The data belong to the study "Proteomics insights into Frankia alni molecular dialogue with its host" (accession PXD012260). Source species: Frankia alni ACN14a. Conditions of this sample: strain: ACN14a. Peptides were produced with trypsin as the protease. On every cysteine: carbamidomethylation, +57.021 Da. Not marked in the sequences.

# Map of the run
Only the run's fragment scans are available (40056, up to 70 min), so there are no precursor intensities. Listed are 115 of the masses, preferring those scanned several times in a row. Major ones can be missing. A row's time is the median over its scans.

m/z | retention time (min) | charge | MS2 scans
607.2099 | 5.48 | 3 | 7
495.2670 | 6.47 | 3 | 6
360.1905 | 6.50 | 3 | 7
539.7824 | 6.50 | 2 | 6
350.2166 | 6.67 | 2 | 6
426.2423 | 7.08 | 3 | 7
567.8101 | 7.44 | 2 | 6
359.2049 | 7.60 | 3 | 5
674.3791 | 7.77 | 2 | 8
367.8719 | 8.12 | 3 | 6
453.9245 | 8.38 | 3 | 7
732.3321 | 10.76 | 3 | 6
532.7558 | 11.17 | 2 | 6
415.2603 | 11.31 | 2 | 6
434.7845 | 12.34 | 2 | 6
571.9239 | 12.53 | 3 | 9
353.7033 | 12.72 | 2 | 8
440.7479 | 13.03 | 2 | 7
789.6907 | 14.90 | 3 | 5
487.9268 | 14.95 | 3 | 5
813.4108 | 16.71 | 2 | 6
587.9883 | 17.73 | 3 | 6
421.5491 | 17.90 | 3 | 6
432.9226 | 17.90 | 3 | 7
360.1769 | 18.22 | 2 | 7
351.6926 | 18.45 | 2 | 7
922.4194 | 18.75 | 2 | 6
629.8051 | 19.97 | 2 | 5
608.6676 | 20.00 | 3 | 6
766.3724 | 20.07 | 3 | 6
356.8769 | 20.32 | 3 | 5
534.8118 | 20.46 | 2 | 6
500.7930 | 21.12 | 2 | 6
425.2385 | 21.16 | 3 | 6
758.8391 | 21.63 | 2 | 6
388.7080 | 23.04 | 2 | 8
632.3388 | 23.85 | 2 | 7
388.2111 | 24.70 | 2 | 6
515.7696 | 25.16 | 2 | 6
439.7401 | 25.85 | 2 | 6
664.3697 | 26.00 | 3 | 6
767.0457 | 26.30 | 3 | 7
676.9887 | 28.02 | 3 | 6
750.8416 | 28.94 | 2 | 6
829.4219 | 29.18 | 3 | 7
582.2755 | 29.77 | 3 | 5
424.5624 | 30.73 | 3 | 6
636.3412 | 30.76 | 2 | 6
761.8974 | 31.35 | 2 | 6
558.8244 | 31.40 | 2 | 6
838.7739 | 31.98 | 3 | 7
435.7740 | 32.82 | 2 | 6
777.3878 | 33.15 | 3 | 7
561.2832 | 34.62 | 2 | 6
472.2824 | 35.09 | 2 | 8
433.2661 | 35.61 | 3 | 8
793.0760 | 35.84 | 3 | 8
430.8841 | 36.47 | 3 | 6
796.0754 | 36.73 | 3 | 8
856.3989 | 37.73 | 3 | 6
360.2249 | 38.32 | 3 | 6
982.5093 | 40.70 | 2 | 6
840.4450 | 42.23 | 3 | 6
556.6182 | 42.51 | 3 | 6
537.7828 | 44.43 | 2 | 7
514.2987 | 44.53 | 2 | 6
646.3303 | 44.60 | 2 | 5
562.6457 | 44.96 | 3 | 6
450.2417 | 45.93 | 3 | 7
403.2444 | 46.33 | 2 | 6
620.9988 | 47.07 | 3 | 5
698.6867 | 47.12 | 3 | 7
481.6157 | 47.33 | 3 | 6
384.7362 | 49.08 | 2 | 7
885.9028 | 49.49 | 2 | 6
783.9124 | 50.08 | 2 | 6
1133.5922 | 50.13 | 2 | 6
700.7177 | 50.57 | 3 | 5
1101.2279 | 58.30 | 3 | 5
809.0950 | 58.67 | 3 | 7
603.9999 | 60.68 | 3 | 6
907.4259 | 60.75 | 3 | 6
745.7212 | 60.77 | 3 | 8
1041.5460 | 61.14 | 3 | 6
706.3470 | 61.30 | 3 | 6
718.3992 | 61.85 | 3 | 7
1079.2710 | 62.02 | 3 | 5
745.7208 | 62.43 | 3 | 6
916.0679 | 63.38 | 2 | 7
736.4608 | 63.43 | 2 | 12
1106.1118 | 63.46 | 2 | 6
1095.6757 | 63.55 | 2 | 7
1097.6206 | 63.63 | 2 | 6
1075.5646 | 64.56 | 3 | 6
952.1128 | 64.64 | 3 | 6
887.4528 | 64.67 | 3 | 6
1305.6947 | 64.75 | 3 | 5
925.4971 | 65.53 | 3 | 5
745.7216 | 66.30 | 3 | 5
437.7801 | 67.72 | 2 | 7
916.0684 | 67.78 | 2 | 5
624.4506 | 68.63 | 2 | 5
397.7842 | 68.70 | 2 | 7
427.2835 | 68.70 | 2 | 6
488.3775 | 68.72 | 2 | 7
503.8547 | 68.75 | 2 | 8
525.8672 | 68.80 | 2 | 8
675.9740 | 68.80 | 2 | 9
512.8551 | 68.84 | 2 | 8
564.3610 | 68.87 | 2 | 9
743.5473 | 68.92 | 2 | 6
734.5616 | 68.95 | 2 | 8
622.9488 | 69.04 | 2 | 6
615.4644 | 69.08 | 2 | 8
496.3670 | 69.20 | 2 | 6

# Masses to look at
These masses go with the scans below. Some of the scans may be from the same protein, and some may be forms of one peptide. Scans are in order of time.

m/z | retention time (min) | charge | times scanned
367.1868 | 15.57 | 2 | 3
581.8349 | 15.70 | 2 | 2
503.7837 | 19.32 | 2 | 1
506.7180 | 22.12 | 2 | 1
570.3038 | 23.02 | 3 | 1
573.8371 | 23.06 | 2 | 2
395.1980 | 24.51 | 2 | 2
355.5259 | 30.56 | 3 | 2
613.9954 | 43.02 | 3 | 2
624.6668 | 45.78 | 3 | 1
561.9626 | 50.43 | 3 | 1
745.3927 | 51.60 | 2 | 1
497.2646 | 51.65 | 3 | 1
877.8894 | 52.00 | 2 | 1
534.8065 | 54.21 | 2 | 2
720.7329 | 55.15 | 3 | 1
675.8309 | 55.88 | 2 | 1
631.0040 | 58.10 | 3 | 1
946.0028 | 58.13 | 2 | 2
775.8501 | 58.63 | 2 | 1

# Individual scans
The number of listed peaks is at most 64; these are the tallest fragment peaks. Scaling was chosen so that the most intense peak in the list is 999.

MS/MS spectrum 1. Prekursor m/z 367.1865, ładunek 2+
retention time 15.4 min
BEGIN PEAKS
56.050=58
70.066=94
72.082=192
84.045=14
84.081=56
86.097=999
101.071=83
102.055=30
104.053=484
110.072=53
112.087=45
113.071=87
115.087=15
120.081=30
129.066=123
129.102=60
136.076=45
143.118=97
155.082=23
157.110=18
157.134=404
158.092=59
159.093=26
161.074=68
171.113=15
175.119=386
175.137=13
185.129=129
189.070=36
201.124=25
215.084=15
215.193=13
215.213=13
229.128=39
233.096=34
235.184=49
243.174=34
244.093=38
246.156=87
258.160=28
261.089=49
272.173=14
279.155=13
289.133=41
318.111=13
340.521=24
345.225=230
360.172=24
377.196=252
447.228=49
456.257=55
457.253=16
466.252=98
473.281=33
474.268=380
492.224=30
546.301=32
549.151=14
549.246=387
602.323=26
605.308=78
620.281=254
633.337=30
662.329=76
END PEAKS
Top hit: LAGDAMR, 85%; else something else, 15%
Fragment ions: y1 175.119, y3 377.196, y4 492.224, y5 549.246, y6 620.281, b2 185.129, y1-H2O 157.110, y1-NH3 158.092, y2-NH3 289.133, y3-NH3 360.172, a2 157.134, int(AGD) 244.093, int(DAM) 318.111, L/I immonium 86.097, M immonium 104.053, R-NH3 immonium 112.087
Looks chimeric with: AGMEVAR, 2+, precursor 367.19. Ions: b2 129.066, y2 246.156, y3 345.225, y4 474.268, y5 605.308, y6 662.329

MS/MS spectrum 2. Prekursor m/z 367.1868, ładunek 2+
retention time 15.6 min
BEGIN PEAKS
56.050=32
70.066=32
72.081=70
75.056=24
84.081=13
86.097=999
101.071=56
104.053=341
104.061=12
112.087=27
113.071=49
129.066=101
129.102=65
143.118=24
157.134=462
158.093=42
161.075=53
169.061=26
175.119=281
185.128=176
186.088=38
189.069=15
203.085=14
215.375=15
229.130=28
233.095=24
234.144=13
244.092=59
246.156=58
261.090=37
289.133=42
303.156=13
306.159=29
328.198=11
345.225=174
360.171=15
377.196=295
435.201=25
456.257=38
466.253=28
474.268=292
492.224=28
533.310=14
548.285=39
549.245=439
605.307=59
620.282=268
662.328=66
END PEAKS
Same precursor as scan 1 and at about the same time. Shared peaks include scan 1's b2, y1, y3, y4, y5 and y6.
Top hit: LAGDAMR, 95%
Fragment ions: y1 175.119, y2 306.159, y3 377.196, y4 492.224, y5 549.245, y6 620.282, b2 185.128, y1-NH3 158.093, y2-NH3 289.133, y3-NH3 360.171, a2 157.134, int(AM) 203.085, int(AGD) 244.092, L/I immonium 86.097, M immonium 104.053, R-NH3 immonium 112.087
Looks chimeric with: AGMEVAR, 2+, precursor 367.19. Ions: b2 129.066, y2 246.156, y3 345.225, y4 474.268, y5 605.307, y6 662.328

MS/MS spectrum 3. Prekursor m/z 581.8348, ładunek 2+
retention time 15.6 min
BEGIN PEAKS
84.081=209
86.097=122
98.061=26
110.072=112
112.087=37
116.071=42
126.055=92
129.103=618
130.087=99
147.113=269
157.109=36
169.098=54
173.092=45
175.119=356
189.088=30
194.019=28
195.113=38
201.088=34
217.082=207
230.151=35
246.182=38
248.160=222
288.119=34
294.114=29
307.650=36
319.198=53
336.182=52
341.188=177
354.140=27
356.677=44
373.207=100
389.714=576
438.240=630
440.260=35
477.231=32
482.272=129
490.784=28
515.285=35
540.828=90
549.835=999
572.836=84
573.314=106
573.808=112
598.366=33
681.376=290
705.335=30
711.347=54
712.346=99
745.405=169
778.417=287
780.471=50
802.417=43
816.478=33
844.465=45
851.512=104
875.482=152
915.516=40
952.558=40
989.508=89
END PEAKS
Top hit: no peptide assigned

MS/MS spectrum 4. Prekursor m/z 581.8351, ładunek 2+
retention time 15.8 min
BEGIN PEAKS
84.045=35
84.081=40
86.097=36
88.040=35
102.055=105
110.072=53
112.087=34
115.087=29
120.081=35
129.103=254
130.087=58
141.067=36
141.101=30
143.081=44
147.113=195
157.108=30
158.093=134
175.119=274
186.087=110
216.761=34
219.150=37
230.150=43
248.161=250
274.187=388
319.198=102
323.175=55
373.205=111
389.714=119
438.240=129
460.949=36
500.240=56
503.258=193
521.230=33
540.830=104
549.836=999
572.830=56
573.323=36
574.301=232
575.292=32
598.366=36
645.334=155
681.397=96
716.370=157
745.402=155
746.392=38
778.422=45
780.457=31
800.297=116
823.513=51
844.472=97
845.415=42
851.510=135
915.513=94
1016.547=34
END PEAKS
Top hit: RIIASGM[+15.9949]VATK, 99%
Fragment ions: y1 147.113, y2 248.161, y3 319.198, b6 598.366, b7 745.402, b7++ 373.205, b8 844.472, b9 915.513, b10 1016.547, y1-H2O 129.103, y1-NH3 130.087, y2-H2O 230.150, y9-H2O++ 438.240, b9-CH4SO 851.510, precursor-CH4SO++ 549.836, precursor-H2O++ 572.830, precursor-NH3++ 573.323, K-NH3 immonium 84.081, L/I immonium 86.097, R-NH3 immonium 112.087

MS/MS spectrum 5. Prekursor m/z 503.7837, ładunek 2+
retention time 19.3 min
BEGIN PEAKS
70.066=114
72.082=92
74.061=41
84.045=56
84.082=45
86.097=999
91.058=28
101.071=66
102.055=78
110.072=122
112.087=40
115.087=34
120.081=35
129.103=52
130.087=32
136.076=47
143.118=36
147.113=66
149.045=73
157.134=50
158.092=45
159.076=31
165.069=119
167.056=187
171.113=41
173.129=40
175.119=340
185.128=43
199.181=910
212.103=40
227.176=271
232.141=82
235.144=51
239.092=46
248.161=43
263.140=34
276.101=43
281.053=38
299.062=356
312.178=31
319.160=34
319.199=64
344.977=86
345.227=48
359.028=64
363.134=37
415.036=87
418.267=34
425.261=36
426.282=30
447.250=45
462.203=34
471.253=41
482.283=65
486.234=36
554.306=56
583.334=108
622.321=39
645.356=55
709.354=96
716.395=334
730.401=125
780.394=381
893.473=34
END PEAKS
Relative to scan 4, the neutral mass is about 156.10 Da lighter. Shared peaks include that scan's y1, y2 and y3.
Top hit: IIASGM[+15.9949]VATK, 99%
Fragment ions: y1 147.113, y2 248.161, y3 319.199, y4 418.267, y6 622.321, y7 709.354, y8 780.394, y9 893.473, b2 227.176, y1-H2O 129.103, y1-NH3 130.087, y7-CH4SO 645.356, y8-CH4SO 716.395, a2 199.181, int(VA-CO) 143.118, int(IA-CO) 157.134, int(AS) 159.076, int(VA) 171.113, int(IA) 185.128, int(ASGM[+15.9949]) 363.134, V immonium 72.082, T immonium 74.061, K-NH3 immonium 84.082, L/I immonium 86.097

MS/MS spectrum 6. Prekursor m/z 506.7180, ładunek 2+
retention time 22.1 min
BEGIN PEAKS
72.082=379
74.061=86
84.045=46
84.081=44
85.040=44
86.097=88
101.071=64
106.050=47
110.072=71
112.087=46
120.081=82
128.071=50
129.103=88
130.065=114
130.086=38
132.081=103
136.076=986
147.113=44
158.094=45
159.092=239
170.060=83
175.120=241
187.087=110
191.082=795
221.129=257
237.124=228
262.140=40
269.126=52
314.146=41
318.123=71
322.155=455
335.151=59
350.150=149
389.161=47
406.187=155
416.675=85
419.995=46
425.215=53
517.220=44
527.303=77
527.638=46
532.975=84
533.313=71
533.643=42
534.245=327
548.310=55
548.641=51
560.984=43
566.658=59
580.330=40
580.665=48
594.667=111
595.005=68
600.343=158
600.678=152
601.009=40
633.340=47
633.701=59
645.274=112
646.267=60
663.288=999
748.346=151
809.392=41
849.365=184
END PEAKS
Top hit: YWEQACR, 99%
Fragment ions: y1 175.120, y2 335.151, y3 406.187, y4 534.245, y5 663.288, y6 849.365, b2 350.150, y1-NH3 158.094, y2-NH3 318.123, y3-NH3 389.161, y4-NH3 517.220, y5-H2O 645.274, y5-NH3 646.267, y6-NH3++ 416.675, a2 322.155, E-H2O immonium 84.045, Q immonium 101.071, R-NH3 immonium 112.087, Y immonium 136.076, W immonium 159.092

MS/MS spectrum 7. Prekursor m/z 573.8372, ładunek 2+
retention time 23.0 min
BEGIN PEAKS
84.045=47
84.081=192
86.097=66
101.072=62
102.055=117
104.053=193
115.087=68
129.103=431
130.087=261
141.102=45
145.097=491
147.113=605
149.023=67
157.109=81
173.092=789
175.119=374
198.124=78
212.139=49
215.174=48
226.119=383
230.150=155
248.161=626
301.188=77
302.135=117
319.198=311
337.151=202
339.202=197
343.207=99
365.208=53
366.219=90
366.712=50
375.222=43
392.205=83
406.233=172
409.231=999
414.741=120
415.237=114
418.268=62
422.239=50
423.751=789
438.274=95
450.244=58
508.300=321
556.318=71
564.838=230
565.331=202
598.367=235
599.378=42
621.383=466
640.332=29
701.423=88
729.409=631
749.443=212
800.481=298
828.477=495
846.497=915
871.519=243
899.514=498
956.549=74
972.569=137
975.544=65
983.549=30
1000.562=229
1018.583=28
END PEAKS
Relative to scan 4, the neutral mass is about 16.00 Da lighter. Recurring here: scan 4's b6, y1, y2 and y3. Shifted by that mass, divided by the ion's charge: that scan's b7 to 729.409, b7++ to 365.208, b8 to 828.477, b9 to 899.514, b10 to 1000.562.
Top hit: RIIASGMVATK, 99%
Fragment ions: y1 147.113, y2 248.161, y3 319.198, y4 418.268, b6 598.367, b7 729.409, b7++ 365.208, b8 828.477, b8++ 414.741, b9 899.514, b10 1000.562, y1-H2O 129.103, y1-NH3 130.087, y2-H2O 230.150, y3-H2O 301.188, b8-NH3++ 406.233, a8 800.481, a9 871.519, a10 972.569, K-NH3 immonium 84.081, L/I immonium 86.097, M immonium 104.053
Looks chimeric with: TAEPQLVPHR, 2+, precursor 574.32. Ions: b2 173.092, y1 175.119, b3 302.135, y3 409.231, y4 508.300, y5 621.383, b6 640.332, y6 749.443, y7 846.497, y8 975.544

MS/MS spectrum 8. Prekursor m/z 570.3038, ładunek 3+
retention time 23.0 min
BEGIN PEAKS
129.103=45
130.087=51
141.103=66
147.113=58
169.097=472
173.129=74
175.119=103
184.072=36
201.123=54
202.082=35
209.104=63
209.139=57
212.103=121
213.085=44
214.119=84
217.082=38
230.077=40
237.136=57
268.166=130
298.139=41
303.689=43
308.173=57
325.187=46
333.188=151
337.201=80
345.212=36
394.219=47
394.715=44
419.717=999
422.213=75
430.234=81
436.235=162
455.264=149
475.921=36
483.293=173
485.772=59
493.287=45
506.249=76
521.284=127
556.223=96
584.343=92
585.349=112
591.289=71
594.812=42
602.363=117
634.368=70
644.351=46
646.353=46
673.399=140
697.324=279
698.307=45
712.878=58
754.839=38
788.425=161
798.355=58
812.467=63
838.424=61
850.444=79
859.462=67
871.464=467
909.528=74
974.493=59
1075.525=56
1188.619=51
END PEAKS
Top hit: GGVAHVLTDADATRPTK, 99%
Fragment ions: y1 147.113, y3 345.212, y5 602.363, y6 673.399, y6++ 337.201, y7 788.425, y7++ 394.715, y8 859.462, y8++ 430.234, y9 974.493, y10 1075.525, y11 1188.619, y11++ 594.812, y12++ 644.351, y13++ 712.878, b3 214.119, b5 422.213, b6 521.284, b7 634.368, b9 850.444, y1-H2O 129.103, y1-NH3 130.087, y5-H2O 584.343, a5 394.219, a6 493.287, int(VAH) 308.173

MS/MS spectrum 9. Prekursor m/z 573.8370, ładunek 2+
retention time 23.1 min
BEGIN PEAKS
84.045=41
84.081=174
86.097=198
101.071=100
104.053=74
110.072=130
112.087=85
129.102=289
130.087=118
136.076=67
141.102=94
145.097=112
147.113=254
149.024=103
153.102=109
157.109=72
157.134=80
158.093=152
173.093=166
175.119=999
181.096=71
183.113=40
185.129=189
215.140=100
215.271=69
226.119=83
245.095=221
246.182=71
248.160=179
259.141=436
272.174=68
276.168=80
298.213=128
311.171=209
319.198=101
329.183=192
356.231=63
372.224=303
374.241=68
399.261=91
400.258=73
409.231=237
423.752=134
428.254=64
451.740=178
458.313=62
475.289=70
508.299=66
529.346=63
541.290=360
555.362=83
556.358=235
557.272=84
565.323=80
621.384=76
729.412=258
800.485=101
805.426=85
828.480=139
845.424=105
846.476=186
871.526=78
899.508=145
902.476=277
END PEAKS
Same precursor as scan 7 and at about the same time. Shared peaks include that scan's b7, b8, b9, y1, y2 and y3.
Top hit: RIIASGMVATK, 90%
Fragment ions: y1 147.113, y2 248.160, y3 319.198, b7 729.412, b8 828.480, b9 899.508, y1-H2O 129.102, y1-NH3 130.087, y4-H2O 400.258, a8 800.485, precursor-NH3++ 565.323, K-NH3 immonium 84.081, L/I immonium 86.097, M immonium 104.053, R-NH3 immonium 112.087

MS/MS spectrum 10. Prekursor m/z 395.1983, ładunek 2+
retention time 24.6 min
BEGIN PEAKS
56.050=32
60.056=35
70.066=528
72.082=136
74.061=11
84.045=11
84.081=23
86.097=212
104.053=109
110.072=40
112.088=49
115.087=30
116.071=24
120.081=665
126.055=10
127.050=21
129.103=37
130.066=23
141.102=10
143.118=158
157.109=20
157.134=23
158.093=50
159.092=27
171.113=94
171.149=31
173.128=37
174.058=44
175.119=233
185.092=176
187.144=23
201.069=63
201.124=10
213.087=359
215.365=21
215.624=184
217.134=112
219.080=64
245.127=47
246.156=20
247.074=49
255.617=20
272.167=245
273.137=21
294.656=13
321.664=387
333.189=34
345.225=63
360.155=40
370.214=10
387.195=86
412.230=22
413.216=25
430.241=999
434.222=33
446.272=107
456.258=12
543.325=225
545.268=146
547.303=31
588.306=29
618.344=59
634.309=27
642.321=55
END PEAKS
Top hit: FPDPASR, 99%
Fragment ions: y1 175.119, y3 333.189, y4 430.241, y4++ 215.624, y5 545.268, y5++ 273.137, y6 642.321, y6++ 321.664, b2 245.127, b3 360.155, y1-H2O 157.109, y1-NH3 158.093, y4-H2O 412.230, y4-NH3 413.216, a2 217.134, int(PD-CO) 185.092, int(PD) 213.087, P immonium 70.066, R-NH3 immonium 112.088, F immonium 120.081

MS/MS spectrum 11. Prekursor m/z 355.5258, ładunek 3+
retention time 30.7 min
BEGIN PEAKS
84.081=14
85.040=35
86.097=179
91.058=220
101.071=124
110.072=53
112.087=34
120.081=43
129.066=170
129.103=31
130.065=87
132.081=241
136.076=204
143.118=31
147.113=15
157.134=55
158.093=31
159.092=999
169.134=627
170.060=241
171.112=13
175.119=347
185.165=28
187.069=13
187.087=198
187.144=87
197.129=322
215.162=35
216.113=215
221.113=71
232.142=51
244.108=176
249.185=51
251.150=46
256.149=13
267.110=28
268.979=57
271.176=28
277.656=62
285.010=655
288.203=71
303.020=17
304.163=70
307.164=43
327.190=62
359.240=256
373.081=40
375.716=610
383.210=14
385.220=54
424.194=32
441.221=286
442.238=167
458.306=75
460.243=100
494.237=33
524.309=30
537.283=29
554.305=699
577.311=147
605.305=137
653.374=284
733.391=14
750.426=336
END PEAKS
Top hit: AGWPVIHER, 99%
Fragment ions: y1 175.119, y2 304.163, y3 441.221, y3++ 221.113, y4 554.305, y4++ 277.656, y5 653.374, y5++ 327.190, y6 750.426, y6++ 375.716, b2 129.066, y1-NH3 158.093, y3-NH3 424.194, y4-NH3 537.283, y7-NH3++ 460.243, a2 101.071, int(PV-CO) 169.134, int(PV) 197.129, int(GW-CO) 216.113, int(GW) 244.108, int(IH) 251.150, int(HE) 267.110, int(WPV) 383.210, L/I immonium 86.097, H immonium 110.072, R-NH3 immonium 112.087, W immonium 159.092

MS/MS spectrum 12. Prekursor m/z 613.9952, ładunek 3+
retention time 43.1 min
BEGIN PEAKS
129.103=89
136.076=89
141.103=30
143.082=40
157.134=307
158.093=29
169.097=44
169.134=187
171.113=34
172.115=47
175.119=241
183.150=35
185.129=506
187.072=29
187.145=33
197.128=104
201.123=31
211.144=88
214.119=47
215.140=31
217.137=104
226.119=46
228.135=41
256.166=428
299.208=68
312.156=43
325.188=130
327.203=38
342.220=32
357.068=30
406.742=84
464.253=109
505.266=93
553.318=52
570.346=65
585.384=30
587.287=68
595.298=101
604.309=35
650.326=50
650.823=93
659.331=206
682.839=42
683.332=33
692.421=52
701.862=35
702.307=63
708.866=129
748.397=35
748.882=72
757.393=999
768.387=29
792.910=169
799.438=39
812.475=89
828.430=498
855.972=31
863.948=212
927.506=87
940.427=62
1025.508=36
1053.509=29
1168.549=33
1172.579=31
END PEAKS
Top hit: LAAAPVQFDDELPAARR, 99%
Fragment ions: y1 175.119, y5 570.346, y6++ 342.220, y7 812.475, y7++ 406.742, y8 927.506, y8++ 464.253, y10++ 595.298, y11++ 659.331, y12++ 708.866, y13++ 757.393, y14++ 792.910, y15++ 828.430, y16++ 863.948, b2 185.129, b3 256.166, b4 327.203, y1-NH3 158.093, y5-NH3 553.318, y9-NH3 1025.508, y10-NH3 1172.579, y11-H2O++ 650.326, y11-NH3++ 650.823, y13-NH3++ 748.882, a2 157.134, a4 299.208, int(AP-CO) 141.103, int(AA) 143.082, int(AP) 169.097, int(PV-CO) 169.134, int(LP-CO) 183.150, int(PV) 197.128, int(LP) 211.144, int(AAA) 214.119, int(VQ) 228.135, int(PVQ) 325.188, int(PVQFD) 587.287, int(PVQFDD) 702.307

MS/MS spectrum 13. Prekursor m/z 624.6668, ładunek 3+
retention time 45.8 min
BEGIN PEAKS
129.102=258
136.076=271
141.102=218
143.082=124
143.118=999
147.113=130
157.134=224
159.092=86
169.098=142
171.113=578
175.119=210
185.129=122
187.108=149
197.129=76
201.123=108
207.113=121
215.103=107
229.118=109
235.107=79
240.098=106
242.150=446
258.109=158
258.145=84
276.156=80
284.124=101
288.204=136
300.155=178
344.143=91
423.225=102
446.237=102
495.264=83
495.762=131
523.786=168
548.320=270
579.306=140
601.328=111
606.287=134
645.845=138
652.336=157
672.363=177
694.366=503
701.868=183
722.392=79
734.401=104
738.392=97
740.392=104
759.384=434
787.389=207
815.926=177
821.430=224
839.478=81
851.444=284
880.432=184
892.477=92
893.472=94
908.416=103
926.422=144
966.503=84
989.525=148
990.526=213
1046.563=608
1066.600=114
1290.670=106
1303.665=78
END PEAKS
Top hit: GIALDVEQPAGREIFEK, 99%
Fragment ions: y1 147.113, y2 276.156, y3 423.225, y9 1046.563, y9++ 523.786, y11 1303.665, y11++ 652.336, y12++ 701.868, y13++ 759.384, y14++ 815.926, y15++ 851.444, b2 171.113, b3 242.150, y1-H2O 129.102, y2-H2O 258.145, y10-NH3++ 579.306, a2 143.118, int(ALD) 300.155, int(DVE) 344.143

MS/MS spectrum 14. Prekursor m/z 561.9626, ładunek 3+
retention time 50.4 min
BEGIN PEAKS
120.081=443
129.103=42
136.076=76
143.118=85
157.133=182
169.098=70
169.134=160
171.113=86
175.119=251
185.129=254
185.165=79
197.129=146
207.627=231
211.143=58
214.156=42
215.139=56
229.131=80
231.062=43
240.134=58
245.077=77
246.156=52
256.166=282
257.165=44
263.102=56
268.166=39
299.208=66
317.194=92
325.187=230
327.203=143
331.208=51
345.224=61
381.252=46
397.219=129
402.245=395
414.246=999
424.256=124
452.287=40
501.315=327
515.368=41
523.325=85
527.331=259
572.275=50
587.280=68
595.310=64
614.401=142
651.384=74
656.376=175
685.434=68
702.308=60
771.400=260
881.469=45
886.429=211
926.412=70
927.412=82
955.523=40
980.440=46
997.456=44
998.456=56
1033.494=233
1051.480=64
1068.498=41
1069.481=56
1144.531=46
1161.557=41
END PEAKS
Compared with scan 12, this peptide measures about 156.10 Da lighter. Shared peaks include that scan's b2, b3, b4 and y1. Shifted by that mass: scan 12's y5 to 414.246 (y4 here), y7 to 656.376 (y6 here), y8 to 771.400 (y7 here).
Top hit: LAAAPVQFDDELPAAR, 99%
Fragment ions: y1 175.119, y2 246.156, y3 317.194, y4 414.246, y4++ 207.627, y5 527.331, y6 656.376, y7 771.400, y8 886.429, y9 1033.494, y10 1161.557, b2 185.129, b3 256.166, b4 327.203, b5 424.256, b6 523.325, b7 651.384, y2-NH3 229.131, y4-NH3 397.219, y10-NH3 1144.531, y10-H2O++ 572.275, a2 157.133, a4 299.208, int(AP) 169.098, int(PV-CO) 169.134, int(PV) 197.129, int(LP) 211.143, int(DD) 231.062, int(AAP) 240.134, int(DE) 245.077, int(FD) 263.102, int(APV) 268.166, int(PVQ) 325.187, int(PVQFD) 587.280, int(PVQFDD) 702.308, F immonium 120.081

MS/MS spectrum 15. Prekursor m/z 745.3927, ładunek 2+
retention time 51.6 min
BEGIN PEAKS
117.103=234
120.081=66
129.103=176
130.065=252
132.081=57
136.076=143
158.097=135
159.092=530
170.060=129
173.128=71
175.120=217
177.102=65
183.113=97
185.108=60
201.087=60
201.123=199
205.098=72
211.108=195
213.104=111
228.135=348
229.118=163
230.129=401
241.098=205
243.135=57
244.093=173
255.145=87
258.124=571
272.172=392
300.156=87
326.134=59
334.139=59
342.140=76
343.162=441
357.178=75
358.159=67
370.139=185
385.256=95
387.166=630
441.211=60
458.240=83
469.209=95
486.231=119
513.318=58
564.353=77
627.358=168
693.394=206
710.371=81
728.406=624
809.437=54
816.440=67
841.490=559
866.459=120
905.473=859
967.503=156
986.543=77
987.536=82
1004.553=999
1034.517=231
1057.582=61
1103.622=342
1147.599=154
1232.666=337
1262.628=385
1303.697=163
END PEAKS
Top hit: WAEVYITNQLPR, 99%
Fragment ions: y1 175.120, y2 272.172, y3 385.256, y4 513.318, y5 627.358, y6 728.406, y7 841.490, y8 1004.553, y9 1103.622, y10 1232.666, y11 1303.697, b2 258.124, b3 387.166, b4 486.231, y2-NH3 255.145, y8-H2O 986.543, a2 230.129, a4 458.240, int(AE) 201.087, int(EV-CO) 201.123, int(EV-H2O) 211.108, int(EV) 229.118, int(AEV) 300.156, Y immonium 136.076, W immonium 159.092

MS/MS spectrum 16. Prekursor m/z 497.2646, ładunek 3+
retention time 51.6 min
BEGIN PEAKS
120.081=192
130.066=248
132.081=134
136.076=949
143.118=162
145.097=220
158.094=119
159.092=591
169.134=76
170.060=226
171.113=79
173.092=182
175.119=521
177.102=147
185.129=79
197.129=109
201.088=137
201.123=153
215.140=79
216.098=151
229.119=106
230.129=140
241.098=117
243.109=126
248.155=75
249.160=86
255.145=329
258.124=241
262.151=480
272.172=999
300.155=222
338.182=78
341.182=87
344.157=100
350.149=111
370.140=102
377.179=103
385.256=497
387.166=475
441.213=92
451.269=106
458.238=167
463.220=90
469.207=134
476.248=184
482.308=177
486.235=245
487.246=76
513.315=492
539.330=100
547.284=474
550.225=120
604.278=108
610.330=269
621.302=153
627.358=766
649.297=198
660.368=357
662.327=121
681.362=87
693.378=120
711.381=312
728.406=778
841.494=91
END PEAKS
The same neutral mass as scan 15, at another charge and at about the same time. Shared peaks include that scan's b4, y1, y2, y3, y4, y5, y6 and y7.
Top hit: WAEVYITNQLPR, 99%
Fragment ions: y1 175.119, y2 272.172, y3 385.256, y4 513.315, y5 627.358, y6 728.406, y7 841.494, b2 258.124, b3 387.166, b4 486.235, b5 649.297, y1-NH3 158.094, y2-NH3 255.145, y5-NH3 610.330, y6-NH3 711.381, a2 230.129, a4 458.238, a5 621.302, int(AE-CO) 173.092, int(IT-H2O) 197.129, int(AE) 201.088, int(EV-CO) 201.123, int(IT) 215.140, int(TN) 216.098, int(EV) 229.119, int(NQ) 243.109, int(AEV) 300.155, int(TNQ) 344.157, int(AEVY) 463.220, Y immonium 136.076, W immonium 159.092

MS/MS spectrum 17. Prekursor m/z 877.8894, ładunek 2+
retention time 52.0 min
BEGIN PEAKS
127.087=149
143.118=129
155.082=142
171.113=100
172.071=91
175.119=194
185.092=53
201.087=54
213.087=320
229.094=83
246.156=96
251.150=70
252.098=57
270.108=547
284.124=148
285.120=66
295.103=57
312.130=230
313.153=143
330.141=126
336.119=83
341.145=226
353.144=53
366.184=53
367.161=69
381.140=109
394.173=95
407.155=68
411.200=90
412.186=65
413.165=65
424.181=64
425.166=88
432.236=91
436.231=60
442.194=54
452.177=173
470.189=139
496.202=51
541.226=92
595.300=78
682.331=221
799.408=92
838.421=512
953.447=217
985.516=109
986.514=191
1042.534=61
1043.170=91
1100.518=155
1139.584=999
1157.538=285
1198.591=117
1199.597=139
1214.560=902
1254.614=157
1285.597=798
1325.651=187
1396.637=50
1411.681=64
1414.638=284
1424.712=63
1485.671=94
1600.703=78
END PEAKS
Top hit: GPDAEAGGFDGVSYWAR, 99%
Fragment ions: y1 175.119, y2 246.156, y3 432.236, y4 595.300, y5 682.331, y7 838.421, y8 953.447, y9 1100.518, y10 1157.538, y11 1214.560, y12 1285.597, y13 1414.638, y14 1485.671, y15 1600.703, b2 155.082, b3 270.108, b4 341.145, b5 470.189, b6 541.226, y13-H2O 1396.637, b3-H2O 252.098, b5-H2O 452.177, a2 127.087, a4 313.153, a5 442.194, int(PD-CO) 185.092, int(AE) 201.087, int(PD) 213.087, int(PDA) 284.124, int(PDAE) 413.165
Looks chimeric with: NGGTVADPGSVSYLFNR, 2+, precursor 877.43. Ions: b2 172.071, b3 229.094, b4 330.141, y3 436.231, y6 799.408, y8 985.516, y9 1042.534, y10 1139.584, y11 1254.614, y12 1325.651, y13 1424.712

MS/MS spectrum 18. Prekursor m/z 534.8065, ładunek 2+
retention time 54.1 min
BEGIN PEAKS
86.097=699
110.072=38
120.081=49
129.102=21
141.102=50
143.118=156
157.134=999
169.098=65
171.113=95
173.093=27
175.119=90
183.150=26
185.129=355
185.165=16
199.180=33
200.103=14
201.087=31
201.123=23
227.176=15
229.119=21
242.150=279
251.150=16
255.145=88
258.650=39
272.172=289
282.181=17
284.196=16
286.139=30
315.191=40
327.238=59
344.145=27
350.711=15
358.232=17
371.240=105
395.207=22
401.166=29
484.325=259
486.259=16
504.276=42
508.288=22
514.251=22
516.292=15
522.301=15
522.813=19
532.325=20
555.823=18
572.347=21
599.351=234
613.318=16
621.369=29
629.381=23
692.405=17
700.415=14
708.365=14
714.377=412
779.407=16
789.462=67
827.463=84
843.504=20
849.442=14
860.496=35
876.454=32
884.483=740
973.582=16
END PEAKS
Top hit: ALGLDDLVPR, 99%
Fragment ions: y1 175.119, y2 272.172, y3 371.240, y4 484.325, y5 599.351, y6 714.377, y7 827.463, y8 884.483, b2 185.129, b3 242.150, y2-NH3 255.145, a2 157.134, int(LG-CO) 143.118, int(LG) 171.113, int(LD-CO) 201.123, int(LD) 229.119, int(LGL) 284.196, int(GLD) 286.139, int(LDD) 344.145, int(GLDD) 401.166, L/I immonium 86.097

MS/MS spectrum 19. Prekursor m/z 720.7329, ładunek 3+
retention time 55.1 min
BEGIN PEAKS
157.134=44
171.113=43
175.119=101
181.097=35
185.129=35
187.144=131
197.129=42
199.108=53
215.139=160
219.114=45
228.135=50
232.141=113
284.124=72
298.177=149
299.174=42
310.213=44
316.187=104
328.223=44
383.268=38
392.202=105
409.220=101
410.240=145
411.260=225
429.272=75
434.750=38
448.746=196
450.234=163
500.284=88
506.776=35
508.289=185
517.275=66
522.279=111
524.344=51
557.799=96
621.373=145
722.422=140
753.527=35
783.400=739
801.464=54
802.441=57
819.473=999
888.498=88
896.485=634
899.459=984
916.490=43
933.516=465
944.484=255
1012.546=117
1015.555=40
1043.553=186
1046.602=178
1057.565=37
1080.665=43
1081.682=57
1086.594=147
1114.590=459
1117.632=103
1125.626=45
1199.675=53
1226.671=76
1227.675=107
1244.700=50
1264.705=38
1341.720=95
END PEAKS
Top hit: LRTEPADIFALNPTIVYAR, 98%
Fragment ions: y1 175.119, y3 409.220, y4 508.289, y5 621.373, y6 722.422, y7 819.473, y7++ 410.240, y8 933.516, y9 1046.602, y10 1117.632, y11 1264.705, b4 500.284, b5++ 299.174, b7 783.400, b7++ 392.202, b8 896.485, b8++ 448.746, b9 1043.553, b9++ 522.279, b10 1114.590, b10++ 557.799, b11 1227.675, b12 1341.720, y7-H2O 801.464, y7-NH3 802.441, y8-NH3 916.490, a9 1015.555, a10 1086.594, a11 1199.675, int(AL-CO) 157.134, int(PT-CO) 171.113, int(PT-H2O) 181.097, int(AL) 185.129, int(TI-CO) 187.144, int(TI-H2O) 197.129, int(PT) 199.108, int(TI) 215.139, int(FA) 219.114, int(LN) 228.135, int(PAD) 284.124, int(PTIV) 411.260

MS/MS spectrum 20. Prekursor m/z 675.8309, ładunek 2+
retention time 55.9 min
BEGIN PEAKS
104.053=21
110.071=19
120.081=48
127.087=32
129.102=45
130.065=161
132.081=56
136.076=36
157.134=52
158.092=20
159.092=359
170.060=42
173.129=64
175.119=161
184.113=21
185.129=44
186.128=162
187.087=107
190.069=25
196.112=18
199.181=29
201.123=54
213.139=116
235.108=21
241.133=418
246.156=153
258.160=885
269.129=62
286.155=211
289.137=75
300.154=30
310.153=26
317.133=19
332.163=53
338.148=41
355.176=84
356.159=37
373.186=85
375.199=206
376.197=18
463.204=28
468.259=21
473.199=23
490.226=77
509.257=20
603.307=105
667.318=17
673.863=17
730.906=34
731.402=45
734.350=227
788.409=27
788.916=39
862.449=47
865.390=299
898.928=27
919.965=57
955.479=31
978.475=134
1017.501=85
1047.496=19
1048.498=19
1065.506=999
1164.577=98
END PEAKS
Top hit: WVSLMMIDEAR, 99%
Fragment ions: y1 175.119, y2 246.156, y3 375.199, y4 490.226, y5 603.307, y6 734.350, y7 865.390, y8 978.475, y9 1065.506, y10 1164.577, b2 286.155, b3 373.186, y1-NH3 158.092, y4-NH3 473.199, y9-H2O 1047.496, b3-H2O 355.176, b4-H2O 468.259, a2 258.160, precursor-NH3++ 667.318, int(SL-CO) 173.129, int(SL) 201.123, int(SLM) 332.163, int(SLMM) 463.204, M immonium 104.053, W immonium 159.092, y9-H2O M+1 1048.498

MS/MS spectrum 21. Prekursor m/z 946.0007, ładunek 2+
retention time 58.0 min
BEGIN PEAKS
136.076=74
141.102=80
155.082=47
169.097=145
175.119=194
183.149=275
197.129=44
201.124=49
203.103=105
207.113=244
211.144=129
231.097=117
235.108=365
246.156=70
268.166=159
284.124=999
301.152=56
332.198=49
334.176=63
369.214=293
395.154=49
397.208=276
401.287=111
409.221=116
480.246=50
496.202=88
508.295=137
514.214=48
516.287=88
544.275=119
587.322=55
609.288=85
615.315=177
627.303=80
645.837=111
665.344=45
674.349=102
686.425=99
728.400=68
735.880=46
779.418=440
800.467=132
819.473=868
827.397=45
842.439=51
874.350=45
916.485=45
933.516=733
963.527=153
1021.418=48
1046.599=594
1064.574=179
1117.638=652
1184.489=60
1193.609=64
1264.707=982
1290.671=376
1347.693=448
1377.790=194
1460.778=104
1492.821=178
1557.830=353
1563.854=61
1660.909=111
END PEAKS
Against scan 19, the neutral mass is about 269.19 Da lighter. Recurring here: that scan's y1, y3, y7, y8, y9, y10 and y11. Moved by the same mass: scan 19's b4 to 231.097 (b2 here), b7 to 514.214 (b5 here), b8 to 627.303 (b6 here).
Top hit: TEPADIFALNPTIVYAR, 99%
Fragment ions: y1 175.119, y2 246.156, y3 409.221, y7 819.473, y8 933.516, y9 1046.599, y10 1117.638, y11 1264.707, y12 1377.790, y13 1492.821, y14 1563.854, y15 1660.909, b2 231.097, b5 514.214, b6 627.303, y8-NH3 916.485, b5-H2O 496.202, b6-H2O 609.288, b8-H2O 827.397, a2 203.103, int(PA-CO) 141.102, int(PA) 169.097, int(YA-CO) 207.113, int(YA) 235.108, int(PAD) 284.124, int(IFA) 332.198, int(VYA) 334.176, int(PADI) 397.208, int(PADIF) 544.275, int(PADIFA) 615.315, Y immonium 136.076

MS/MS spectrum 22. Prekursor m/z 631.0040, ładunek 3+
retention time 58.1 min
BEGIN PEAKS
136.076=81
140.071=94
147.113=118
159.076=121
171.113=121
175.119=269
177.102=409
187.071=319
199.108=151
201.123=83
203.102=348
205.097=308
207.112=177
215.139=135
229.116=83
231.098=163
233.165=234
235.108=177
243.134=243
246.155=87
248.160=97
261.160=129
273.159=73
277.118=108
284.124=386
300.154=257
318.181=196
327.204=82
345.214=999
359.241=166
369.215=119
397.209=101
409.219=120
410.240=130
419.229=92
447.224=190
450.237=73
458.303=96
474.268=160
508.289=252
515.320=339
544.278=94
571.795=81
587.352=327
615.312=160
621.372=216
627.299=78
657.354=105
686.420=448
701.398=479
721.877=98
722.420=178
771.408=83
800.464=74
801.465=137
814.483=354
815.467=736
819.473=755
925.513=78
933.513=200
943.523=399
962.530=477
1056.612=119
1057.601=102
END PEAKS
The same neutral mass as scan 21, at another charge and at about the same time. Shared peaks include scan 21's b2, b6, y1, y2, y3, y7 and y8.
Top hit: TEPADIFALNPTIVYAR, 99%
Fragment ions: y1 175.119, y2 246.155, y3 409.219, y4 508.289, y5 621.372, y6 722.420, y7 819.473, y7++ 410.240, y8 933.513, b2 231.098, b6 627.299, y7-H2O 801.465, a2 203.102, a3 300.154, int(PAD) 284.124, int(PADI) 397.209, int(PADIF) 544.278, int(PADIFA) 615.312, Y immonium 136.076
Looks chimeric with: GFIELWGLPTK, 2+, precursor 630.85. Ions: y1 147.113, b2 205.097, y2 248.160, b3 318.181, y3 345.214, b4 447.224, y5 515.320, y6 701.398, y7 814.483, y8 943.523, y9 1056.612

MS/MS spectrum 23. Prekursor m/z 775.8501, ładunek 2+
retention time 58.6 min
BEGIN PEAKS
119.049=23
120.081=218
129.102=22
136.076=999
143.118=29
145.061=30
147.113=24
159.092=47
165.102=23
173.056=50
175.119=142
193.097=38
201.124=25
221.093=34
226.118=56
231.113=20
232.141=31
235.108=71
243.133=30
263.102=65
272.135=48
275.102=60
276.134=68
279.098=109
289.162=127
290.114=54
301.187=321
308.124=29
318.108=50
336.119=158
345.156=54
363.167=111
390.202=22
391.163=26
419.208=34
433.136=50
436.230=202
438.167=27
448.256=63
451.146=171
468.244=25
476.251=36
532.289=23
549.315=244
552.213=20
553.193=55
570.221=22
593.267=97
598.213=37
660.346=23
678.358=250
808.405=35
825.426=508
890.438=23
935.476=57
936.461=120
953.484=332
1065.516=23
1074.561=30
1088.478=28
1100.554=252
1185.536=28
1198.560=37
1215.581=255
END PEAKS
Top hit: DGYDFQFELFNR, 99%
Fragment ions: y1 175.119, y2 289.162, y3 436.230, y4 549.315, y5 678.358, y6 825.426, y7 953.484, y8 1100.554, y9 1215.581, b2 173.056, b3 336.119, b4 451.146, b5 598.213, y2-NH3 272.135, y3-NH3 419.208, y4-NH3 532.289, y5-H2O 660.346, y6-NH3 808.405, y7-H2O 935.476, y7-NH3 936.461, y7-H2O++ 468.244, y9-NH3 1198.560, b3-H2O 318.108, b4-H2O 433.136, a2 145.061, a3 308.124, a5 570.221, int(GY-CO) 193.097, int(GY) 221.093, int(DF-CO) 235.108, int(EL) 243.133, int(DF) 263.102, int(FQ) 276.134, int(YD) 279.098, int(FEL) 390.202, int(DFQ) 391.163, F immonium 120.081, Y immonium 136.076

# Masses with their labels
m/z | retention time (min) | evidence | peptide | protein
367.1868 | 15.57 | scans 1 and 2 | LAGDAMR | Formyl-CoA transferase (Q0RTP0)
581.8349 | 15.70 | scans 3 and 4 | RIIASGM[+15.9949]VATK | Formyl-CoA transferase (Q0RTP0)
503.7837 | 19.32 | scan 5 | IIASGM[+15.9949]VATK | Formyl-CoA transferase (Q0RTP0)
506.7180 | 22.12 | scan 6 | YWEQACR | Formyl-CoA transferase (Q0RTP0)
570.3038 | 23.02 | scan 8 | GGVAHVLTDADATRPTK | Formyl-CoA transferase (Q0RTP0)
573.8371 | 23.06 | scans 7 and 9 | RIIASGMVATK | Formyl-CoA transferase (Q0RTP0)
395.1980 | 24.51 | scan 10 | FPDPASR | Formyl-CoA transferase (Q0RTP0)
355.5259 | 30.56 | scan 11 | AGWPVIHER | Formyl-CoA transferase (Q0RTP0)
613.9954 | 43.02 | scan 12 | LAAAPVQFDDELPAARR | Formyl-CoA transferase (Q0RTP0)
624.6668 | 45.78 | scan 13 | GIALDVEQPAGREIFEK | Formyl-CoA transferase (Q0RTP0)
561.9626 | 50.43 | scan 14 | LAAAPVQFDDELPAAR | Formyl-CoA transferase (Q0RTP0)
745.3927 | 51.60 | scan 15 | WAEVYITNQLPR | Formyl-CoA transferase (Q0RTP0)
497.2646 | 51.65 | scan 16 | WAEVYITNQLPR | Formyl-CoA transferase (Q0RTP0)
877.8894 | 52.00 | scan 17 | GPDAEAGGFDGVSYWAR | Formyl-CoA transferase (Q0RTP0)
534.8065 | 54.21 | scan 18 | ALGLDDLVPR | Formyl-CoA transferase (Q0RTP0)
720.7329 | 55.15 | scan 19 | LRTEPADIFALNPTIVYAR | Formyl-CoA transferase (Q0RTP0)
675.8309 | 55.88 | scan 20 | WVSLMMIDEAR | Formyl-CoA transferase (Q0RTP0)
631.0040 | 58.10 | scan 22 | TEPADIFALNPTIVYAR | Formyl-CoA transferase (Q0RTP0)
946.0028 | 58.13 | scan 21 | TEPADIFALNPTIVYAR | Formyl-CoA transferase (Q0RTP0)
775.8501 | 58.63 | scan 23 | DGYDFQFELFNR | Formyl-CoA transferase (Q0RTP0)

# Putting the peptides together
- Scans 1, 2, 4, 5, 6, 7, 8, 9, 10, 11, 12, 13, 14, 15, 16, 17, 18, 19, 20, 21, 22 and 23: 17 peptides of Formyl-CoA transferase (FRAAL0382, Q0RTP0). These scans cover residues 54-83, 87-103, 107-118, 123-141, 149-182, 264-298, 300-308 and 364-380 of its 415 residues.